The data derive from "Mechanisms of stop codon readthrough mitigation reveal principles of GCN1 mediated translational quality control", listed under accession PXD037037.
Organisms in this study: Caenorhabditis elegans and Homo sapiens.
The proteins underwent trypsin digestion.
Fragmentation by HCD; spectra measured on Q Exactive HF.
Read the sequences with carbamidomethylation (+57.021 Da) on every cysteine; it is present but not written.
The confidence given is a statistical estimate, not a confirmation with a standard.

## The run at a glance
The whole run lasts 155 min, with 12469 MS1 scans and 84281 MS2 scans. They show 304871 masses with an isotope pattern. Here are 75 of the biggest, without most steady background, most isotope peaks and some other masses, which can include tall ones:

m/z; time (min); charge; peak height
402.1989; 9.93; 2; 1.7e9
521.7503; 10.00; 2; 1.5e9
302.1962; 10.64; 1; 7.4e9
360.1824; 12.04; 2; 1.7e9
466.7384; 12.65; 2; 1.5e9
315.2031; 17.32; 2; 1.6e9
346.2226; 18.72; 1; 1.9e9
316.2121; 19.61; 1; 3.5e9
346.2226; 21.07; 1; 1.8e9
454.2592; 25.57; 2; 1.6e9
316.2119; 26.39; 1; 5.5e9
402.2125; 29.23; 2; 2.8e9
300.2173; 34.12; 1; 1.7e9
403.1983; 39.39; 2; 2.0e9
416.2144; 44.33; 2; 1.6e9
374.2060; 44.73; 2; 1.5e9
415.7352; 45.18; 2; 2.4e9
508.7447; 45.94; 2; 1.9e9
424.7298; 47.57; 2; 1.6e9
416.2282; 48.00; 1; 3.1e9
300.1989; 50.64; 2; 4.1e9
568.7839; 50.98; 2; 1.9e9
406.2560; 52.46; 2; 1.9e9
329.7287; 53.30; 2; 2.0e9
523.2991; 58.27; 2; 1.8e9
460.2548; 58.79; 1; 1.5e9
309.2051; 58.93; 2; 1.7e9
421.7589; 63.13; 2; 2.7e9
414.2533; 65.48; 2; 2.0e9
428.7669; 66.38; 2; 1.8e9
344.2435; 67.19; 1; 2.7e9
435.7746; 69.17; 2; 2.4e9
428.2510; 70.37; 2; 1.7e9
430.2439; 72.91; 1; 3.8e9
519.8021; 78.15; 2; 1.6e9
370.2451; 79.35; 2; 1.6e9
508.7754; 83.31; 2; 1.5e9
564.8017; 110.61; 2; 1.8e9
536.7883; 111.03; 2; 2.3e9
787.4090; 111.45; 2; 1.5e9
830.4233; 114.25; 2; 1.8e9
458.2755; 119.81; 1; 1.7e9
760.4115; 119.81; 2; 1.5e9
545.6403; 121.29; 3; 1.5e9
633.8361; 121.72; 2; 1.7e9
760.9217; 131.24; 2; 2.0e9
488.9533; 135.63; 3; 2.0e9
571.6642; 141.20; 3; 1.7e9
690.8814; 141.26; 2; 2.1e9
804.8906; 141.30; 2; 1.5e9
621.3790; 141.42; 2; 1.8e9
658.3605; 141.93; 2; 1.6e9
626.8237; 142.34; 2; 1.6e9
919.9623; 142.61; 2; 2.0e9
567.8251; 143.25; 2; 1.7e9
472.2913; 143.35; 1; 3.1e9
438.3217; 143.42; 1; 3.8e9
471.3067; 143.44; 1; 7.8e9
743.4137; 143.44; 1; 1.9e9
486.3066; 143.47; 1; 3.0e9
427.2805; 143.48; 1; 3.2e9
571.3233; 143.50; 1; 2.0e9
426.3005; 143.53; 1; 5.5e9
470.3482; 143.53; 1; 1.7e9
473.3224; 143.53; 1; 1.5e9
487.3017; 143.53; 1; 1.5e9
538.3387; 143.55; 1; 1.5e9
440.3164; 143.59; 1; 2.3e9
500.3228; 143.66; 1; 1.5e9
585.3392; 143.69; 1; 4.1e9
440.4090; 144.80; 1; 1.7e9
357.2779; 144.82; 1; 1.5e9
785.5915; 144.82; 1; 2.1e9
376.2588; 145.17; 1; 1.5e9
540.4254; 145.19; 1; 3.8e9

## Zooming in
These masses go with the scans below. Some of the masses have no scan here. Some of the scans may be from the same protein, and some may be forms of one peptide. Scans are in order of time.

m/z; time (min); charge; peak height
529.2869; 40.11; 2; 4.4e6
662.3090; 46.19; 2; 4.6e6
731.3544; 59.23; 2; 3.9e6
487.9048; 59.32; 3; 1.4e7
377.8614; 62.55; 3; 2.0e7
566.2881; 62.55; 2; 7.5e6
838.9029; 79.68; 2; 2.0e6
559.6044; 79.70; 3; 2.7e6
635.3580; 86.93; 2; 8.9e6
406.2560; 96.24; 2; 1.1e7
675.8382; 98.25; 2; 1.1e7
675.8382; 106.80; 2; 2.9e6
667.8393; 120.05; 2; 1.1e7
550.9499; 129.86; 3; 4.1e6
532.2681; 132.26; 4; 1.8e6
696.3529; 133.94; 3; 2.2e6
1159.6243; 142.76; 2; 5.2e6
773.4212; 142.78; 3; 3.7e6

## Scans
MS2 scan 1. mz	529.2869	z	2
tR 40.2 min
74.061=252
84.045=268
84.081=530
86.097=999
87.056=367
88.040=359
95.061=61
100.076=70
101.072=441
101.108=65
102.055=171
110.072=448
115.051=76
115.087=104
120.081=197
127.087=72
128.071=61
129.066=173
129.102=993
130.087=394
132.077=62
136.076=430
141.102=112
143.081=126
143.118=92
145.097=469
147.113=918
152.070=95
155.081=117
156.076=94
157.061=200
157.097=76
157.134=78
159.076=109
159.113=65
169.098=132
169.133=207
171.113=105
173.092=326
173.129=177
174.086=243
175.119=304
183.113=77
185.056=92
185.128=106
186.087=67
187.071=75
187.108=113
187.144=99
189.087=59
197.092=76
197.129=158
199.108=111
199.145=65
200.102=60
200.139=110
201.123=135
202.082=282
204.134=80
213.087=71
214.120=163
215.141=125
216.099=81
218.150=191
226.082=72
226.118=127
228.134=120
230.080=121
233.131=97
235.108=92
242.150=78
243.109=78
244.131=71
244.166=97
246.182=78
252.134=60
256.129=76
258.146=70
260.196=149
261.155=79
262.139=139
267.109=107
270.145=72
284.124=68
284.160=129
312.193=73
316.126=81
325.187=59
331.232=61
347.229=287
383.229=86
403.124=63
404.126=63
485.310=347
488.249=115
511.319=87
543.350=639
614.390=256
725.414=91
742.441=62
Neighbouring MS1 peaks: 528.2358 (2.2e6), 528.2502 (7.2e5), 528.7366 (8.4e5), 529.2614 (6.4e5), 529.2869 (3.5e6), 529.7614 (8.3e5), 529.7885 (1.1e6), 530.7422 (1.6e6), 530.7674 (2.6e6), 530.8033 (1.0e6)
Suggested sequence: NSNQAPVSLK, 99%
Assignments: 84.045: immonium Q-17 | 84.081: immonium K-17 | 86.097: immonium L/I | 87.056: a1 | 101.072: immonium Q | 101.108: immonium K | 129.102: y1-18 | 130.087: y1-17 | 147.113: y1 | 174.086: a2 | 185.056: b2-17 | 202.082: b2 | 260.196: y2 | 284.160: PVS internal | 316.126: b3 | 347.229: y3 | 543.350: y5 | 614.390: y6 | 725.414: y7-17 | 742.441: y7

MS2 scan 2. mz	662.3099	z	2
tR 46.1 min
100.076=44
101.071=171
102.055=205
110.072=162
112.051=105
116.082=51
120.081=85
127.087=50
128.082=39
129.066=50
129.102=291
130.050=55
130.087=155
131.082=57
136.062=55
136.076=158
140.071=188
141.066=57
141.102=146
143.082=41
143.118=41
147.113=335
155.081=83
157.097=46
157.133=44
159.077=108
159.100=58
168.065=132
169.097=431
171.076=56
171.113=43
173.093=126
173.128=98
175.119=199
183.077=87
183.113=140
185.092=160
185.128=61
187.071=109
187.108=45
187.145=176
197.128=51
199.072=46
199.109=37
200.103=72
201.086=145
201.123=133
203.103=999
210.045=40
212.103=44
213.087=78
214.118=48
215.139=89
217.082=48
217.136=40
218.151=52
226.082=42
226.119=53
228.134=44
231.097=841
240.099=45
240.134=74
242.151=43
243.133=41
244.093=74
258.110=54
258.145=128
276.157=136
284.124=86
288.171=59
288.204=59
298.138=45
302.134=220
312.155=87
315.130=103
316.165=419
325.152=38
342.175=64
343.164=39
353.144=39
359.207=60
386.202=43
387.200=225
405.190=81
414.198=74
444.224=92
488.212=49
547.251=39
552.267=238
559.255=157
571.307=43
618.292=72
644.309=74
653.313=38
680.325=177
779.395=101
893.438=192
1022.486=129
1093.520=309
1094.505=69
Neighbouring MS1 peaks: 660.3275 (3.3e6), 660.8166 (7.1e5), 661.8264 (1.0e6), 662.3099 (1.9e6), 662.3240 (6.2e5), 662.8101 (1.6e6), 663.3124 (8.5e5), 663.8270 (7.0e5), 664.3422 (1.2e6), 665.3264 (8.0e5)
Suggested sequence: TEAENVQFEEK, 99%
Assignments: 101.071: immonium Q | 102.055: immonium E | 120.081: immonium F | 129.102: y1-18 | 130.087: y1-17 | 147.113: y1 | 203.103: a2 | 213.087: b2-18 | 231.097: b2 | 258.145: y2-18 | 276.157: y2 | 284.124: b3-18 | 302.134: b3 | 315.130: AEN internal | 325.152: ENV-18 internal | 342.175: NVQ internal | 343.164: ENV internal | 414.198: AENV internal | 552.267: y4 | 680.325: y5 | 779.395: y6 | 893.438: y7 | 1022.486: y8 | 1093.520: y9

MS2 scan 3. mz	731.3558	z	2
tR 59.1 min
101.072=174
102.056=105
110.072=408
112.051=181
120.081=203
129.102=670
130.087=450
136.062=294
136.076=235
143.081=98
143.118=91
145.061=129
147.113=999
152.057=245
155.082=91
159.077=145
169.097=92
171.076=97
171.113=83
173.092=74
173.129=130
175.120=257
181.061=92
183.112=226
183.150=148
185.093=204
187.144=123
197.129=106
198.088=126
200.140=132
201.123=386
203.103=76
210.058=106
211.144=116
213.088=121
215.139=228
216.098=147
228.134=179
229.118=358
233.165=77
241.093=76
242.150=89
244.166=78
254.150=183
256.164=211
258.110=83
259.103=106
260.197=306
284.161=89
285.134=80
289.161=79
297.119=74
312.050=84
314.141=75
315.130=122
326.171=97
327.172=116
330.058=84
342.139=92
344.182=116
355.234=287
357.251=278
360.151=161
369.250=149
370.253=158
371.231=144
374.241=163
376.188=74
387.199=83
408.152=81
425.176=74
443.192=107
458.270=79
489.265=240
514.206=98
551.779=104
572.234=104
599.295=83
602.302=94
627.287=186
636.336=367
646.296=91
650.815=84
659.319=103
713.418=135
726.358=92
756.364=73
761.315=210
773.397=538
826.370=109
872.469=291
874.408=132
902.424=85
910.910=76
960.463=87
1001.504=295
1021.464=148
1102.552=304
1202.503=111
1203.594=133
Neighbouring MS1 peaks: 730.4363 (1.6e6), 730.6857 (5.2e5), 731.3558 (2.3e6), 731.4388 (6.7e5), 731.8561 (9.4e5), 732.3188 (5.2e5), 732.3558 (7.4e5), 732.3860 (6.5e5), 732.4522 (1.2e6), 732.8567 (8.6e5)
Suggested sequence: GSNTTEVHFDNLK, 99%
Assignments: 102.056: immonium E | 110.072: immonium H | 120.081: immonium F | 129.102: y1-18 | 130.087: y1-17 | 145.061: b2 | 147.113: y1 | 241.093: b3-18 | 259.103: b3 | 260.197: y2 | 342.139: b4-18 | 360.151: b4 | 374.241: y3 | 387.199: y6^2+ | 443.192: b5-18 | 489.265: y4 | 514.206: HFDN internal | 551.779: y9^2+ | 572.234: b6-18 | 602.302: y10^2+ | 636.336: y5 | 650.815: y11-17^2+ | 659.319: y11^2+ | 756.364: y6-17 | 773.397: y6 | 826.370: b8 | 872.469: y7 | 1001.504: y8 | 1102.552: y9 | 1202.503: b11 | 1203.594: y10

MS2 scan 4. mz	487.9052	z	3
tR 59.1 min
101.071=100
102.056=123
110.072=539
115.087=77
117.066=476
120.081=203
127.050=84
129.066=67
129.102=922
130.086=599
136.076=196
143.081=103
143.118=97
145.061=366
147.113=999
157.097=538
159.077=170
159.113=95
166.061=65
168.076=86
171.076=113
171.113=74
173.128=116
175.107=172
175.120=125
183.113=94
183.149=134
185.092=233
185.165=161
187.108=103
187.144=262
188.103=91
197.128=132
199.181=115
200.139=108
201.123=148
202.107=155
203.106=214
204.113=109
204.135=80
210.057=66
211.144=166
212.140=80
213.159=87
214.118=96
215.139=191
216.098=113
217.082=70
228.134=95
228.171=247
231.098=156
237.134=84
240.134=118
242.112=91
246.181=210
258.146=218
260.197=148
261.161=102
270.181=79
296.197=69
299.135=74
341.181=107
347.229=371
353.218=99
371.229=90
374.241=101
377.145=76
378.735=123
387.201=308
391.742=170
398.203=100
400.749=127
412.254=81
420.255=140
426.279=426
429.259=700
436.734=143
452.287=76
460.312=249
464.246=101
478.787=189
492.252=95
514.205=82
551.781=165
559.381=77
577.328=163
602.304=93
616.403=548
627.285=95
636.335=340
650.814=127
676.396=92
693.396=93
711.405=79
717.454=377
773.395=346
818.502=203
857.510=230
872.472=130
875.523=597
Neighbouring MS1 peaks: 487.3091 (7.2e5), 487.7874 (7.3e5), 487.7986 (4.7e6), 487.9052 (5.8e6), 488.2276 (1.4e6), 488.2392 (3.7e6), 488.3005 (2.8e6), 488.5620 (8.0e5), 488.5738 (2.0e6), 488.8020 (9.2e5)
The same neutral mass as scan 3, in a different charge state and at about the same time. Shared peaks include scan 3's y1, y2, y3, y5, y6, y6^2+, y9^2+ and y10^2+.
Suggested sequence: GSNTTEVHFDNLK, 99%
Assignments: 102.056: immonium E | 110.072: immonium H | 117.066: a2 | 120.081: immonium F | 127.050: b2-18 | 129.102: y1-18 | 130.086: y1-17 | 145.061: b2 | 147.113: y1 | 260.197: y2 | 374.241: y3 | 377.145: FDN internal | 387.201: y6^2+ | 436.734: y7^2+ | 492.252: y8-18^2+ | 514.205: HFDN internal | 551.781: y9^2+ | 602.304: y10^2+ | 636.335: y5 | 650.814: y11-17^2+ | 773.395: y6
Likely also present: VGTTGVITVK, 2+, precursor 487.80. Ions: 157.097: b2 | 246.181: y2 | 258.146: b3 | 347.229: y3 | 460.312: y4 | 559.381: y5 | 616.403: y6 | 717.454: y7 | 818.502: y8 | 875.523: y9

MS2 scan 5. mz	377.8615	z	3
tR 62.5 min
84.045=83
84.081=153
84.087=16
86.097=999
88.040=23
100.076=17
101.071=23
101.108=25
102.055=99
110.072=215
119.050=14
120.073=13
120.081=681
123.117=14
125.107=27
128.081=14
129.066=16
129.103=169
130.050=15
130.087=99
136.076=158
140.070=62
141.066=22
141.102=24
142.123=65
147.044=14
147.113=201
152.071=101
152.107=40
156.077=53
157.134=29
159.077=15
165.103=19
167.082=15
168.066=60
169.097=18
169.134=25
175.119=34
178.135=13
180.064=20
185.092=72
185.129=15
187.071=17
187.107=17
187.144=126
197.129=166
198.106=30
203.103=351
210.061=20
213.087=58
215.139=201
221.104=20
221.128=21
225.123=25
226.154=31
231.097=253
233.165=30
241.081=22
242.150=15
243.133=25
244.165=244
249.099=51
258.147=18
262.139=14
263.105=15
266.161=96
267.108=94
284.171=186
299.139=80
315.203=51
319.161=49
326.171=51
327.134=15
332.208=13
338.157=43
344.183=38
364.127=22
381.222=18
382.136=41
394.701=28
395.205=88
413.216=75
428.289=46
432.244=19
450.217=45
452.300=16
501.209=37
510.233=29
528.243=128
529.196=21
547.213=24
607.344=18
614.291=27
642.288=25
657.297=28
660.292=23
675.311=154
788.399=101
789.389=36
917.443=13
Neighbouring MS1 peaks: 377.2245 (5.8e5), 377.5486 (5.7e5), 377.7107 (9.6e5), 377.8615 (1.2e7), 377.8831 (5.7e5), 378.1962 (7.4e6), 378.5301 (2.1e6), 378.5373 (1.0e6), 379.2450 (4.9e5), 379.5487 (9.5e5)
Suggested sequence: LTELFDEHK, 99%
Assignments: 84.045: immonium E-18 | 84.081: immonium K-17 | 86.097: immonium L/I | 88.040: immonium D | 101.108: immonium K | 102.055: immonium E | 110.072: immonium H | 120.081: immonium F | 129.103: y1-18 | 130.087: y1-17 | 147.113: y1 | 187.144: a2 | 197.129: b2-18 | 198.106: y3-18^2+ | 203.103: TE-28 internal | 213.087: TE-18 internal | 215.139: b2 | 225.123: EL-18 internal | 231.097: TE internal | 243.133: EL internal | 249.099: EH-18 internal | 263.105: FD internal | 266.161: y2-18 | 267.108: EH internal | 284.171: y2 | 326.171: b3-18 | 338.157: y5^2+ | 344.183: b3 | 364.127: DEH-18 internal | 382.136: DEH internal | 394.701: y6^2+ | 395.205: y3-18 | 413.216: y3 | 450.217: y7-18^2+ | 510.233: y4-18 | 528.243: y4 | 657.297: y5-18 | 675.311: y5 | 788.399: y6 | 917.443: y7

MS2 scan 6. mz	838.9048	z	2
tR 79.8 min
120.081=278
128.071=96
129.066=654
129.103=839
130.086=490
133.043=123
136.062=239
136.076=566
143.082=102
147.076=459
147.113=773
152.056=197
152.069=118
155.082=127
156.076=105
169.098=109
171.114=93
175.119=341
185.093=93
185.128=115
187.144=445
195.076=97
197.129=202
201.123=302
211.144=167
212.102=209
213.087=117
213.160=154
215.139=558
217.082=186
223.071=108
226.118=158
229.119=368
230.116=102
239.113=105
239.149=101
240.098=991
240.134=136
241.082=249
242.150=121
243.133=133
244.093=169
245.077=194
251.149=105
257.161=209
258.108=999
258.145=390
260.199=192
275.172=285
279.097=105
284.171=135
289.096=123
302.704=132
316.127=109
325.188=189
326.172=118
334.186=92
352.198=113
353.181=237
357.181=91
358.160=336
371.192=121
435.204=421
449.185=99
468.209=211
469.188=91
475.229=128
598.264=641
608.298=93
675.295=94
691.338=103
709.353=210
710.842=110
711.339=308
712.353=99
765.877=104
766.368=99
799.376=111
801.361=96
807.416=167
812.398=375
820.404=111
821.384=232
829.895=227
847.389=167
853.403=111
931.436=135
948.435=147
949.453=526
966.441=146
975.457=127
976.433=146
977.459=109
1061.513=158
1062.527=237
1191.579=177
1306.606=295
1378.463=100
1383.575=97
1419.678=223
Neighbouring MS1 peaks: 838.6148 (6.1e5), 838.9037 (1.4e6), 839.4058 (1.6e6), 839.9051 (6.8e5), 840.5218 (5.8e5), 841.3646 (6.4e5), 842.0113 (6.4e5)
Suggested sequence: EQIDELHTIYCQK, 99%
Assignments: 129.103: y1-18 | 130.086: y1-17 | 133.043: immonium C(cam) | 136.076: immonium Y | 147.113: y1 | 187.144: TI-28 internal | 197.129: TI-18 internal | 201.123: ID-28 internal | 215.139: TI internal | 217.082: DE-28 internal | 229.119: ID internal | 230.116: a2 | 239.113: HT internal | 240.098: b2-18 | 241.082: b2-17 | 242.150: QI internal | 243.133: EL internal | 245.077: DE internal | 251.149: LH internal | 257.161: y2-18 | 258.108: b2 | 258.145: y2-17 | 275.172: y2 | 289.096: CQ internal | 334.186: LHT-18 internal | 352.198: LHT internal | 353.181: b3-18 | 358.160: IDE internal | 371.192: b3 | 435.204: y3 | 468.209: b4-18 | 469.188: b4-17 | 475.229: y7^2+ | 598.264: y4 | 711.339: y5 | 765.877: y12-17^2+ | 812.398: y6 | 829.895: parent-18^2+ | 847.389: b7-18 | 931.436: y7-18 | 948.435: b8-18 | 949.453: y7 | 966.441: b8 | 1061.513: b9-18 | 1062.527: y8 | 1191.579: y9 | 1306.606: y10 | 1419.678: y11

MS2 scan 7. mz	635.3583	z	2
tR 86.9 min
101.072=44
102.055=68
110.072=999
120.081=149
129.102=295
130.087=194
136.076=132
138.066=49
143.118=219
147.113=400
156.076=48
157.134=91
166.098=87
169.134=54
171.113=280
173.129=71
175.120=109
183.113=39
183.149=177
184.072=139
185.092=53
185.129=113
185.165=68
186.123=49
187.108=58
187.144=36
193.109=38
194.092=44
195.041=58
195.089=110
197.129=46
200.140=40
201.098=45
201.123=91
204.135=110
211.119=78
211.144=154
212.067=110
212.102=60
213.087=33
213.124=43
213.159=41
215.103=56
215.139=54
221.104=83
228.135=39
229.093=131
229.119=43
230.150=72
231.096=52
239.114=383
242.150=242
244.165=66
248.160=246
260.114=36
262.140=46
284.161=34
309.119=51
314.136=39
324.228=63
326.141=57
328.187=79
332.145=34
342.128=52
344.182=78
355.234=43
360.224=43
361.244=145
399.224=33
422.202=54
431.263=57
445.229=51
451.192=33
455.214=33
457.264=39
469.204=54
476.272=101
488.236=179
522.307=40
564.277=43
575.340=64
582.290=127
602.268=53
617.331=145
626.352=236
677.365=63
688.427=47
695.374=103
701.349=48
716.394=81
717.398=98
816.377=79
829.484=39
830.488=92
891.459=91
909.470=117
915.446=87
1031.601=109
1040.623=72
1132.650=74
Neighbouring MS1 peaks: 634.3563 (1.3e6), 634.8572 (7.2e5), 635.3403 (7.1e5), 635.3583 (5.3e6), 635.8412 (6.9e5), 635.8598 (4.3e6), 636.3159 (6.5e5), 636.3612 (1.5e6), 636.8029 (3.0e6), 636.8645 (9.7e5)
Suggested sequence: HTTEIIVDLTK, 99%
Assignments: 102.055: immonium E | 110.072: immonium H | 129.102: y1-18 | 130.087: y1-17 | 147.113: y1 | 211.119: a2 | 221.104: b2-18 | 230.150: y2-18 | 239.114: b2 | 248.160: y2 | 314.136: TTE-18 internal | 328.187: IVD internal | 332.145: TTE internal | 344.182: TEI internal | 361.244: y3 | 445.229: TTEI internal | 451.192: b4-18 | 457.264: y8-17^2+ | 469.204: b4 | 476.272: y4 | 564.277: b5-18 | 575.340: y5 | 582.290: b5 | 626.352: parent-18^2+ | 677.365: b6-18 | 688.427: y6 | 695.374: b6 | 891.459: b8-18 | 909.470: b8 | 1031.601: y9 | 1132.650: y10

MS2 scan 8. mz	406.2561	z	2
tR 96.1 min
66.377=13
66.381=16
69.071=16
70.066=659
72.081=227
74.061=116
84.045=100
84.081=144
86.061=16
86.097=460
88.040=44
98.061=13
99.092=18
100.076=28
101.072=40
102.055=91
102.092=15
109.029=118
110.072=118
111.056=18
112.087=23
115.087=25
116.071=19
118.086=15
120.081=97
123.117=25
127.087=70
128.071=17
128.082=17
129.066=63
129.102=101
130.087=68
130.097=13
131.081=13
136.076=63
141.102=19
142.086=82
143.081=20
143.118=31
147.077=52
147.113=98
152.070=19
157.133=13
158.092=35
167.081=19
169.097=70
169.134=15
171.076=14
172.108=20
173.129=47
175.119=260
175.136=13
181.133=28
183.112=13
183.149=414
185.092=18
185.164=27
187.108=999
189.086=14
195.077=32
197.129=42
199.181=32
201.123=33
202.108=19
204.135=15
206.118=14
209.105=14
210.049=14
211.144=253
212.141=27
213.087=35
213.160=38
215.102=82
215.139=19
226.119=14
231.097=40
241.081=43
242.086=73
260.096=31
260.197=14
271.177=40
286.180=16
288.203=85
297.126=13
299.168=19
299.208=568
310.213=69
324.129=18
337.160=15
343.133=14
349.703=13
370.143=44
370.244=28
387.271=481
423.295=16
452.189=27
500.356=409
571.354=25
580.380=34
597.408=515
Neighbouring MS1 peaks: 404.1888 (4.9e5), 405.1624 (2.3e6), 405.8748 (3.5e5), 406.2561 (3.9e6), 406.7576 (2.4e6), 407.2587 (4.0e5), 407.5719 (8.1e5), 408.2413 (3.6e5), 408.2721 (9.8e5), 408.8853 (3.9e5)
Suggested sequence: DVPLVLR, 80%
Assignments: 70.066: immonium P | 72.081: immonium V | 86.097: immonium L/I | 88.040: a1 | 112.087: immonium R-17 | 158.092: y1-17 | 169.134: VP-28 internal | 175.119: y1 | 183.149: PL-28 internal | 185.164: LV-28 internal | 187.108: a2 | 197.129: VP internal | 211.144: PL internal | 213.160: LV internal | 215.102: b2 | 271.177: y2-17 | 288.203: y2 | 299.208: y5^2+ | 310.213: VPL internal | 370.244: y3-17 | 387.271: y3 | 423.295: PLVL internal | 500.356: y4 | 580.380: y5-17 | 597.408: y5

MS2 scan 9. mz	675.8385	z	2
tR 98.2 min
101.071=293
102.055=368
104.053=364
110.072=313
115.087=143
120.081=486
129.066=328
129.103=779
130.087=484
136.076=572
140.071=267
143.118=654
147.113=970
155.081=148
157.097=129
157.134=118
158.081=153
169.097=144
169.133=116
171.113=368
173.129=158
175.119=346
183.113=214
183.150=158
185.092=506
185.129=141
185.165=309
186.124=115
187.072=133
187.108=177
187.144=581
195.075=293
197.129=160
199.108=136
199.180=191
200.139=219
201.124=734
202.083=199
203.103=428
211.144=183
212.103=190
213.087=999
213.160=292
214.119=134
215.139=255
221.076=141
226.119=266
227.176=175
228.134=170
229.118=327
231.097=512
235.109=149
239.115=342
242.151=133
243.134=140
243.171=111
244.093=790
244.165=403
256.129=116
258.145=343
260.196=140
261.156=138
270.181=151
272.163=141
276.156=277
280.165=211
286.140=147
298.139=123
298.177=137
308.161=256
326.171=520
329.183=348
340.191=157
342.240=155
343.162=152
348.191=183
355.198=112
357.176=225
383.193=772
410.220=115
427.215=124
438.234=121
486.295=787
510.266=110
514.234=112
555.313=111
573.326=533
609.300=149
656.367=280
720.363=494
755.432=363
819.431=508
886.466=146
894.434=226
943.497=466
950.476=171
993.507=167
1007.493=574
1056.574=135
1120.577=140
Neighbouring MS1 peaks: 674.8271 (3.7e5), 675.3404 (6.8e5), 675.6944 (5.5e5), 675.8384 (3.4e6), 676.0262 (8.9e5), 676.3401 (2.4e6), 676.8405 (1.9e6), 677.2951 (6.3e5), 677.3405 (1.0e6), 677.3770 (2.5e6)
Suggested sequence: ETLGMVM(ox)SPLEK, 99%
Assignments: 102.055: a1 | 104.053: immonium M | 129.103: y1-18 | 130.087: y1-17 | 147.113: y1 | 203.103: a2 | 213.087: b2-18 | 231.097: b2 | 258.145: y2-18 | 272.163: TLG internal | 276.156: y2 | 280.165: SPL-18 internal | 298.177: SPL internal | 326.171: b3-18 | 340.191: PLE internal | 383.193: b4-18 | 410.220: y7^2+ | 486.295: y4 | 514.234: b5-18 | 555.313: y5-18 | 573.326: y5 | 656.367: y6-64 | 720.363: y6 | 755.432: y7-64 | 819.431: y7 | 943.497: y9-64 | 950.476: y8 | 1007.493: y9 | 1056.574: y10-64 | 1120.577: y10

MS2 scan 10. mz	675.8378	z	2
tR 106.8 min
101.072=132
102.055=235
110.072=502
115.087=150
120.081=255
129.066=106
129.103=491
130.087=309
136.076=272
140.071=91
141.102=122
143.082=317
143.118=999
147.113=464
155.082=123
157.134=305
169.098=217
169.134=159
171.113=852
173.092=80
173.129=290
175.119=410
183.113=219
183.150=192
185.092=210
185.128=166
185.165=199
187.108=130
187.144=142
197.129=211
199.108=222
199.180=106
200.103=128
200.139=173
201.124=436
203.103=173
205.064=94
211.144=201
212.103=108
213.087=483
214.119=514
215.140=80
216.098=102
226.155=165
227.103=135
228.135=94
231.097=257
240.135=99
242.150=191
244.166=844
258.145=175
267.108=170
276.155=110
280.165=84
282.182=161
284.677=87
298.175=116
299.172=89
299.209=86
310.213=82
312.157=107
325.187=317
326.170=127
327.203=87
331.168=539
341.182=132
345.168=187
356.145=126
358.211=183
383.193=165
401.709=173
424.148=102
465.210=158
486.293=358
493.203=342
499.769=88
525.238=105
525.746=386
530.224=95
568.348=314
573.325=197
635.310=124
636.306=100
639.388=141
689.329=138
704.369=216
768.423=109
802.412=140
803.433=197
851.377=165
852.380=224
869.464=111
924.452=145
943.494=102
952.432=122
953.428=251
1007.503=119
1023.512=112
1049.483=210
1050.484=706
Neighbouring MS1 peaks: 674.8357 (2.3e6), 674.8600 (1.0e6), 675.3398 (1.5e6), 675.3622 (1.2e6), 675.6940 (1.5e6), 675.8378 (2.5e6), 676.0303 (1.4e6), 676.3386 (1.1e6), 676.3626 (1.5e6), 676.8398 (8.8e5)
Same precursor as scan 9, but 9 min later. A modification may sit on another residue here, which would move the fragments between the two sites. Shared peaks include scan 9's b2, y1, y2, y4, y5 and y9.
Suggested sequence: ETLGM(ox)VMSPLEK, 99%
Assignments: 102.055: a1 | 129.103: y1-18 | 130.087: y1-17 | 147.113: y1 | 203.103: a2 | 213.087: b2-18 | 231.097: b2 | 258.145: y2-18 | 276.155: y2 | 326.170: b3-18 | 383.193: b4-18 | 486.293: y4 | 530.224: b5-18 | 573.325: y5 | 704.369: y6 | 803.433: y7 | 943.494: y9-64 | 1007.503: y9

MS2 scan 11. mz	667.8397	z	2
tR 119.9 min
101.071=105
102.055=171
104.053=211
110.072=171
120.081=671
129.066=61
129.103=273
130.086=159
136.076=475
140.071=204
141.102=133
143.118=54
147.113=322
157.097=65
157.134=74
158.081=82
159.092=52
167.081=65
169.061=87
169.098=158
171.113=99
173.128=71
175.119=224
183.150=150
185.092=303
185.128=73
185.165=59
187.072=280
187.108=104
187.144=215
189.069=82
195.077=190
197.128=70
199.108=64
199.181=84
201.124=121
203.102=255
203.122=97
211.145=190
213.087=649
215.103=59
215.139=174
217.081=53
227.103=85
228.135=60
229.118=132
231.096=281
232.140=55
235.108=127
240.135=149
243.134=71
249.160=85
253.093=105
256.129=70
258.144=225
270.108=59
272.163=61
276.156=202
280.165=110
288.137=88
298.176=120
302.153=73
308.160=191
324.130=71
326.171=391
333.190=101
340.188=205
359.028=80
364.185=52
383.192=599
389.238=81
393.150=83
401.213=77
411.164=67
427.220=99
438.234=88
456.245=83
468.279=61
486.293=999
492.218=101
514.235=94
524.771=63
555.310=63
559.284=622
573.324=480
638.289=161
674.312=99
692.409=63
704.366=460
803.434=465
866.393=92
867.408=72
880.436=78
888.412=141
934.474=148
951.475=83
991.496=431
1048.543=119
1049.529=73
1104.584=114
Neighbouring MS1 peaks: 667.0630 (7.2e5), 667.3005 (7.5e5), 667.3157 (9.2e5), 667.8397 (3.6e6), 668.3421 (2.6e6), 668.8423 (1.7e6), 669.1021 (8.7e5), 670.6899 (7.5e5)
Compared with scan 10, this peptide measures about 16.00 Da lighter. Recurring here: that scan's b2, y1, y2, y4, y5, y6 and y7. Moved by the same mass: that scan's y9 to 991.496.
Suggested sequence: ETLGMVMSPLEK, 99%
Assignments: 102.055: a1 | 104.053: immonium M | 129.103: y1-18 | 130.086: y1-17 | 143.118: LG-28 internal | 147.113: y1 | 157.097: SP-28 internal | 167.081: SP-18 internal | 171.113: LG internal | 183.150: PL-28 internal | 185.092: SP internal | 187.144: TL-28 internal | 189.069: GM internal | 197.128: TL-18 internal | 203.102: a2 | 211.145: PL internal | 213.087: b2-18 | 215.139: TL internal | 231.096: b2 | 243.134: LE internal | 258.144: y2-18 | 272.163: TLG internal | 276.156: y2 | 280.165: SPL-18 internal | 288.137: GMV internal | 298.176: SPL internal | 302.153: LGM internal | 326.171: b3-18 | 340.188: PLE internal | 383.192: b4-18 | 389.238: y3 | 427.220: SPLE internal | 468.279: y4-18 | 486.293: y4 | 514.235: b5-18 | 555.310: y5-18 | 573.324: y5 | 704.366: y6 | 803.434: y7 | 934.474: y8 | 991.496: y9 | 1104.584: y10

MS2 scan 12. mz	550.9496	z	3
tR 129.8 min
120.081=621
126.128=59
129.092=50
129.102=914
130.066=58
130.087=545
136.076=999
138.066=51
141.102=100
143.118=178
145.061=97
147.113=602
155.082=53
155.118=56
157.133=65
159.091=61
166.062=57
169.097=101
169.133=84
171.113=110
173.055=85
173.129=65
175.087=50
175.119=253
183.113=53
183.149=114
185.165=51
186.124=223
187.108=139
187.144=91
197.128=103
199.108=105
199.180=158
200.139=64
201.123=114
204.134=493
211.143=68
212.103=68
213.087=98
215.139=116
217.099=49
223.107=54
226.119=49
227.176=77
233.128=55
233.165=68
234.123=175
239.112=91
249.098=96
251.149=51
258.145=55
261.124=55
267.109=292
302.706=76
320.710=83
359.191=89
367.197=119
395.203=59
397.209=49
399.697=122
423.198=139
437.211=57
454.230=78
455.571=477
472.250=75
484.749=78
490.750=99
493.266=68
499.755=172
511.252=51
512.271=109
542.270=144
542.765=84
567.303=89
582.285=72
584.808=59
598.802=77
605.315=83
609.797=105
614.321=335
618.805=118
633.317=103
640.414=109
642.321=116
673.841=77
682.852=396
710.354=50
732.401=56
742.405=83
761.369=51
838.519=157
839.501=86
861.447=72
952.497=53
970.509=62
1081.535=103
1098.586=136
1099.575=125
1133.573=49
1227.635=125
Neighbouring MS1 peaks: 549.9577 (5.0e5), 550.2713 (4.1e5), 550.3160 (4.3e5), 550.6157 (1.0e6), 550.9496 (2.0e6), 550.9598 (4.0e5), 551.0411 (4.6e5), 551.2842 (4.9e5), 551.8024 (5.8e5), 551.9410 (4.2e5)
Suggested sequence: DGIHEFLRDLSYGK with an M+1 precursor, 99%
Assignments: 120.081: immonium F | 129.102: y1-18 | 130.087: y1-17 | 136.076: immonium Y | 143.118: GI-28 internal | 145.061: a2 | 147.113: y1 | 171.113: GI internal | 173.055: b2 | 173.129: LS-28 internal | 183.113: LS-18 internal | 186.124: y2-18 | 187.108: y2-17 | 201.123: LS internal | 204.134: y2 | 212.103: b4^2+ | 239.112: HE-28 internal | 249.098: HE-18 internal | 251.149: IH internal | 258.145: a3 | 267.109: HE internal | 367.197: y3 | 395.203: a4 | 423.198: b4 | 437.211: GIHE internal | 454.230: y4 | 455.571: y11^3+ | 472.250: RDLS internal | 484.749: b8^2+ | 493.266: y12^3+ | 512.271: y13^3+ | 542.270: b9^2+ | 598.802: b10^2+ | 605.315: y10-18^2+ | 614.321: y10^2+ | 633.317: b11-18^2+ | 642.321: b11^2+ | 673.841: y11-18^2+ | 682.852: y11^2+ | 1098.586: y9 | 1227.635: y10

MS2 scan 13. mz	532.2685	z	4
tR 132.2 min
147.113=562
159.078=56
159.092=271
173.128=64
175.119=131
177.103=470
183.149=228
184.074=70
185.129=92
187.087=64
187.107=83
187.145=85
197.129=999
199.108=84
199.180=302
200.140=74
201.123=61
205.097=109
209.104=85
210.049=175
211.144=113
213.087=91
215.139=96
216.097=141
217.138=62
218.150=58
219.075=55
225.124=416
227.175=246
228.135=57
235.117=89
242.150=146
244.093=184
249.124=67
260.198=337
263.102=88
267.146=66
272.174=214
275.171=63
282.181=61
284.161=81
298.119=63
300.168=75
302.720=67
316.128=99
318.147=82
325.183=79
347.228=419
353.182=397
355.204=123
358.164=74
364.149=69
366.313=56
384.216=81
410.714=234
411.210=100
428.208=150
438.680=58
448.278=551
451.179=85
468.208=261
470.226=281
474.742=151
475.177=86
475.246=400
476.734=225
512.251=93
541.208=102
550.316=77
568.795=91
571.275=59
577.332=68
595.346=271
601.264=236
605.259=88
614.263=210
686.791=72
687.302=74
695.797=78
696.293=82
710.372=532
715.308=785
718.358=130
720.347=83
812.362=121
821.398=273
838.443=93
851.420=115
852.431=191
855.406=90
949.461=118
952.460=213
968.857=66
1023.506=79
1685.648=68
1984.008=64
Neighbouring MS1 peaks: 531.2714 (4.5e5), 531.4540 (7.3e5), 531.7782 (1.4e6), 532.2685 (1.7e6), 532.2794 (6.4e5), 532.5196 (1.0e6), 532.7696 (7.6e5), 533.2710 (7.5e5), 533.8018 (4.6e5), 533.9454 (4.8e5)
Suggested sequence: AAGFSQIEWIAPHFTDHAK, 90%
Assignments: 147.113: y1 | 159.092: immonium W | 200.140: y2-18 | 201.123: y2-17 | 218.150: y2 | 355.204: y3 | 428.208: y7^2+ | 476.734: y8^2+ | 512.251: y9^2+ | 568.795: y10^2+ | 571.275: y5 | 718.358: y6 | 855.406: y7 | 952.460: y8 | 1023.506: y9 | 1984.008: y17

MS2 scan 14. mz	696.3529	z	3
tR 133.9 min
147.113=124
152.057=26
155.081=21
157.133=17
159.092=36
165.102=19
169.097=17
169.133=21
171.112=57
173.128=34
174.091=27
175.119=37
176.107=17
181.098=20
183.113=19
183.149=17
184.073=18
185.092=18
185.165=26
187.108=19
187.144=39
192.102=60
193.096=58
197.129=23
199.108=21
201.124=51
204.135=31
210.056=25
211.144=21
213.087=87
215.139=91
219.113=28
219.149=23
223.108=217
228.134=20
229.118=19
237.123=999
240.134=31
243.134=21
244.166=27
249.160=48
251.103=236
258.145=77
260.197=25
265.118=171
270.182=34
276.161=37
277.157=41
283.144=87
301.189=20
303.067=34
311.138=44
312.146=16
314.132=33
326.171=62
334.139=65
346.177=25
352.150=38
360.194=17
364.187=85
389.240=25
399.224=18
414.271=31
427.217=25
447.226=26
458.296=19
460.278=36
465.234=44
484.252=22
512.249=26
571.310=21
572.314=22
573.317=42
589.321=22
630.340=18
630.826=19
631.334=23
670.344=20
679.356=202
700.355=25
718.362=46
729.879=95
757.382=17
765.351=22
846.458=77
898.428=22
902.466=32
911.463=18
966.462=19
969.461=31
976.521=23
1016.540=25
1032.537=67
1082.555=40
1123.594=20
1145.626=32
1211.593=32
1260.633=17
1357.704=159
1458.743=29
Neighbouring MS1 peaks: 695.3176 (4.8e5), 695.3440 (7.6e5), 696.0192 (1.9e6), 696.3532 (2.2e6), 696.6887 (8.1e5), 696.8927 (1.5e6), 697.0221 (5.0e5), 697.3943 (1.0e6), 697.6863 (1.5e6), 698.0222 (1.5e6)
Suggested sequence: unassigned
A peptide near this m/z would explain some peaks: TYSYLTPDLWKEEALEK, 3+, precursor 696.02. Ions: 147.113: y1 | 265.118: b2 | 352.150: b3 | 389.240: y3 | 460.278: y4 | 589.321: y5 | 718.362: y6 | 846.458: y7 | 1032.537: y8 | 1145.626: y9 | 1357.704: y11 | 1458.743: y12

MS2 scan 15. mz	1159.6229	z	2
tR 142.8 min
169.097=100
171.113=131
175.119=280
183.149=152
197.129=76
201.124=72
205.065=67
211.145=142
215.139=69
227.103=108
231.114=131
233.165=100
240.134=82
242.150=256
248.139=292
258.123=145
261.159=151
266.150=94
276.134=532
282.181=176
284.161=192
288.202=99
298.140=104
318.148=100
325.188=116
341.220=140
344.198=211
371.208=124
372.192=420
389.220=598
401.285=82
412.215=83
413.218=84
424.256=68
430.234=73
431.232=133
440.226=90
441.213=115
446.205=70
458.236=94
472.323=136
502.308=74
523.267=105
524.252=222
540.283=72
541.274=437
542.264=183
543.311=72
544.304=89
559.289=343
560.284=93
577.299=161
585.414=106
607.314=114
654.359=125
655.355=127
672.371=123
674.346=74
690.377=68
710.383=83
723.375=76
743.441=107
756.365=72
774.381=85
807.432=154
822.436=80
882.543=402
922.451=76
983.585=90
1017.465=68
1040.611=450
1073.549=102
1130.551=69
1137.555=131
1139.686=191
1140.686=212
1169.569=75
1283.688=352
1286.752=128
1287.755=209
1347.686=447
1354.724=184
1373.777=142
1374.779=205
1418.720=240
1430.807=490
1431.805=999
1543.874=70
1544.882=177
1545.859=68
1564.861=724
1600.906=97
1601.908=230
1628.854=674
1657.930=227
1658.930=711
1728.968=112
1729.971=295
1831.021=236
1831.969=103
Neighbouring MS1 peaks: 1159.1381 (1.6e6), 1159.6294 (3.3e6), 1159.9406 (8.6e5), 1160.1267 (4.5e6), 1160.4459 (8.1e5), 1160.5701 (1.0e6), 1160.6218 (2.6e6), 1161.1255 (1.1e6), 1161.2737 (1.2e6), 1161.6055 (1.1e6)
Suggested sequence: QFISTLPIAPLSQDSIM(ox)ELAK, 99%
Assignments: 201.124: y2-17 | 248.139: a2 | 258.123: b2-18 | 276.134: b2 | 282.181: PIA internal | 371.208: b3-18 | 372.192: b3-17 | 389.220: b3 | 458.236: b4-18 | 543.311: y5-64 | 559.289: b5-18 | 577.299: b5 | 607.314: y5 | 672.371: b6-18 | 674.346: y12^2+ | 690.377: b6 | 807.432: y7 | 922.451: y8 | 1073.549: y10-64 | 1137.555: y10 | 1283.688: y12-64 | 1347.686: y12 | 1354.724: y13-64 | 1418.720: y13 | 1564.861: y15-64 | 1628.854: y15

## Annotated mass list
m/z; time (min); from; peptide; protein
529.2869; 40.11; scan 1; NSNQAPVSLK; DUF1014-domain-containing protein (Q95Y11)
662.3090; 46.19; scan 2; TEAENVQFEEK; ruvb-1
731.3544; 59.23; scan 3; GSNTTEVHFDNLK; acdh-12
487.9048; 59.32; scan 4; GSNTTEVHFDNLK; acdh-12
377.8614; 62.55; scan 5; LTELFDEHK; Acyltransferase (Q9N4S3)
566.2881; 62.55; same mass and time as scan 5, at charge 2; LTELFDEHK; Acyltransferase (Q9N4S3)
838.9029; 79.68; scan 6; EQIDELHTIYCQK; Acyltransferase (Q9N4S3)
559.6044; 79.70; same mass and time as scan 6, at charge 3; EQIDELHTIYCQK; Acyltransferase (Q9N4S3)
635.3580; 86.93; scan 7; HTTEIIVDLTK; spl-1
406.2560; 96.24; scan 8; DVPLVLR (uncertain); Acyltransferase (Q9N4S3), if the peptide is right
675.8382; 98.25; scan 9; ETLGMVM(ox)SPLEK; acdh-12
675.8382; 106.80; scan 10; ETLGM(ox)VMSPLEK; acdh-12
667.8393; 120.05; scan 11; ETLGMVMSPLEK; acdh-12
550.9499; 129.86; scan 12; DGIHEFLRDLSYGK with an M+1 precursor; pdi-6
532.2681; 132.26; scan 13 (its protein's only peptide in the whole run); AAGFSQIEWIAPHFTDHAK; prmt-6 (rests on one peptide)
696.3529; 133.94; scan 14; not assigned; -
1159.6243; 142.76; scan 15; QFISTLPIAPLSQDSIM(ox)ELAK; spl-1
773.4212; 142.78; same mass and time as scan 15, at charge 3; QFISTLPIAPLSQDSIM(ox)ELAK; spl-1

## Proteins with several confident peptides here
- Scans 3, 4, 9, 10 and 11: 2 peptides of Very long-chain specific acyl-CoA dehydrogenase, mitochondrial (acdh-12, Q19057). These scans cover residues 69-80 and 272-284 of its 613 residues.
- Scans 5 and 6: 2 peptides of Acyltransferase (CELE_Y53G8B.2, Q9N4S3). These scans cover residues 305-326 of its 340 residues. Scan 8 may belong here too.
- Scans 7 and 15: 2 peptides of Sphingosine-1-phosphate lyase (spl-1, Q9Y194). These scans cover residues 6-16 and 104-124 of its 552 residues.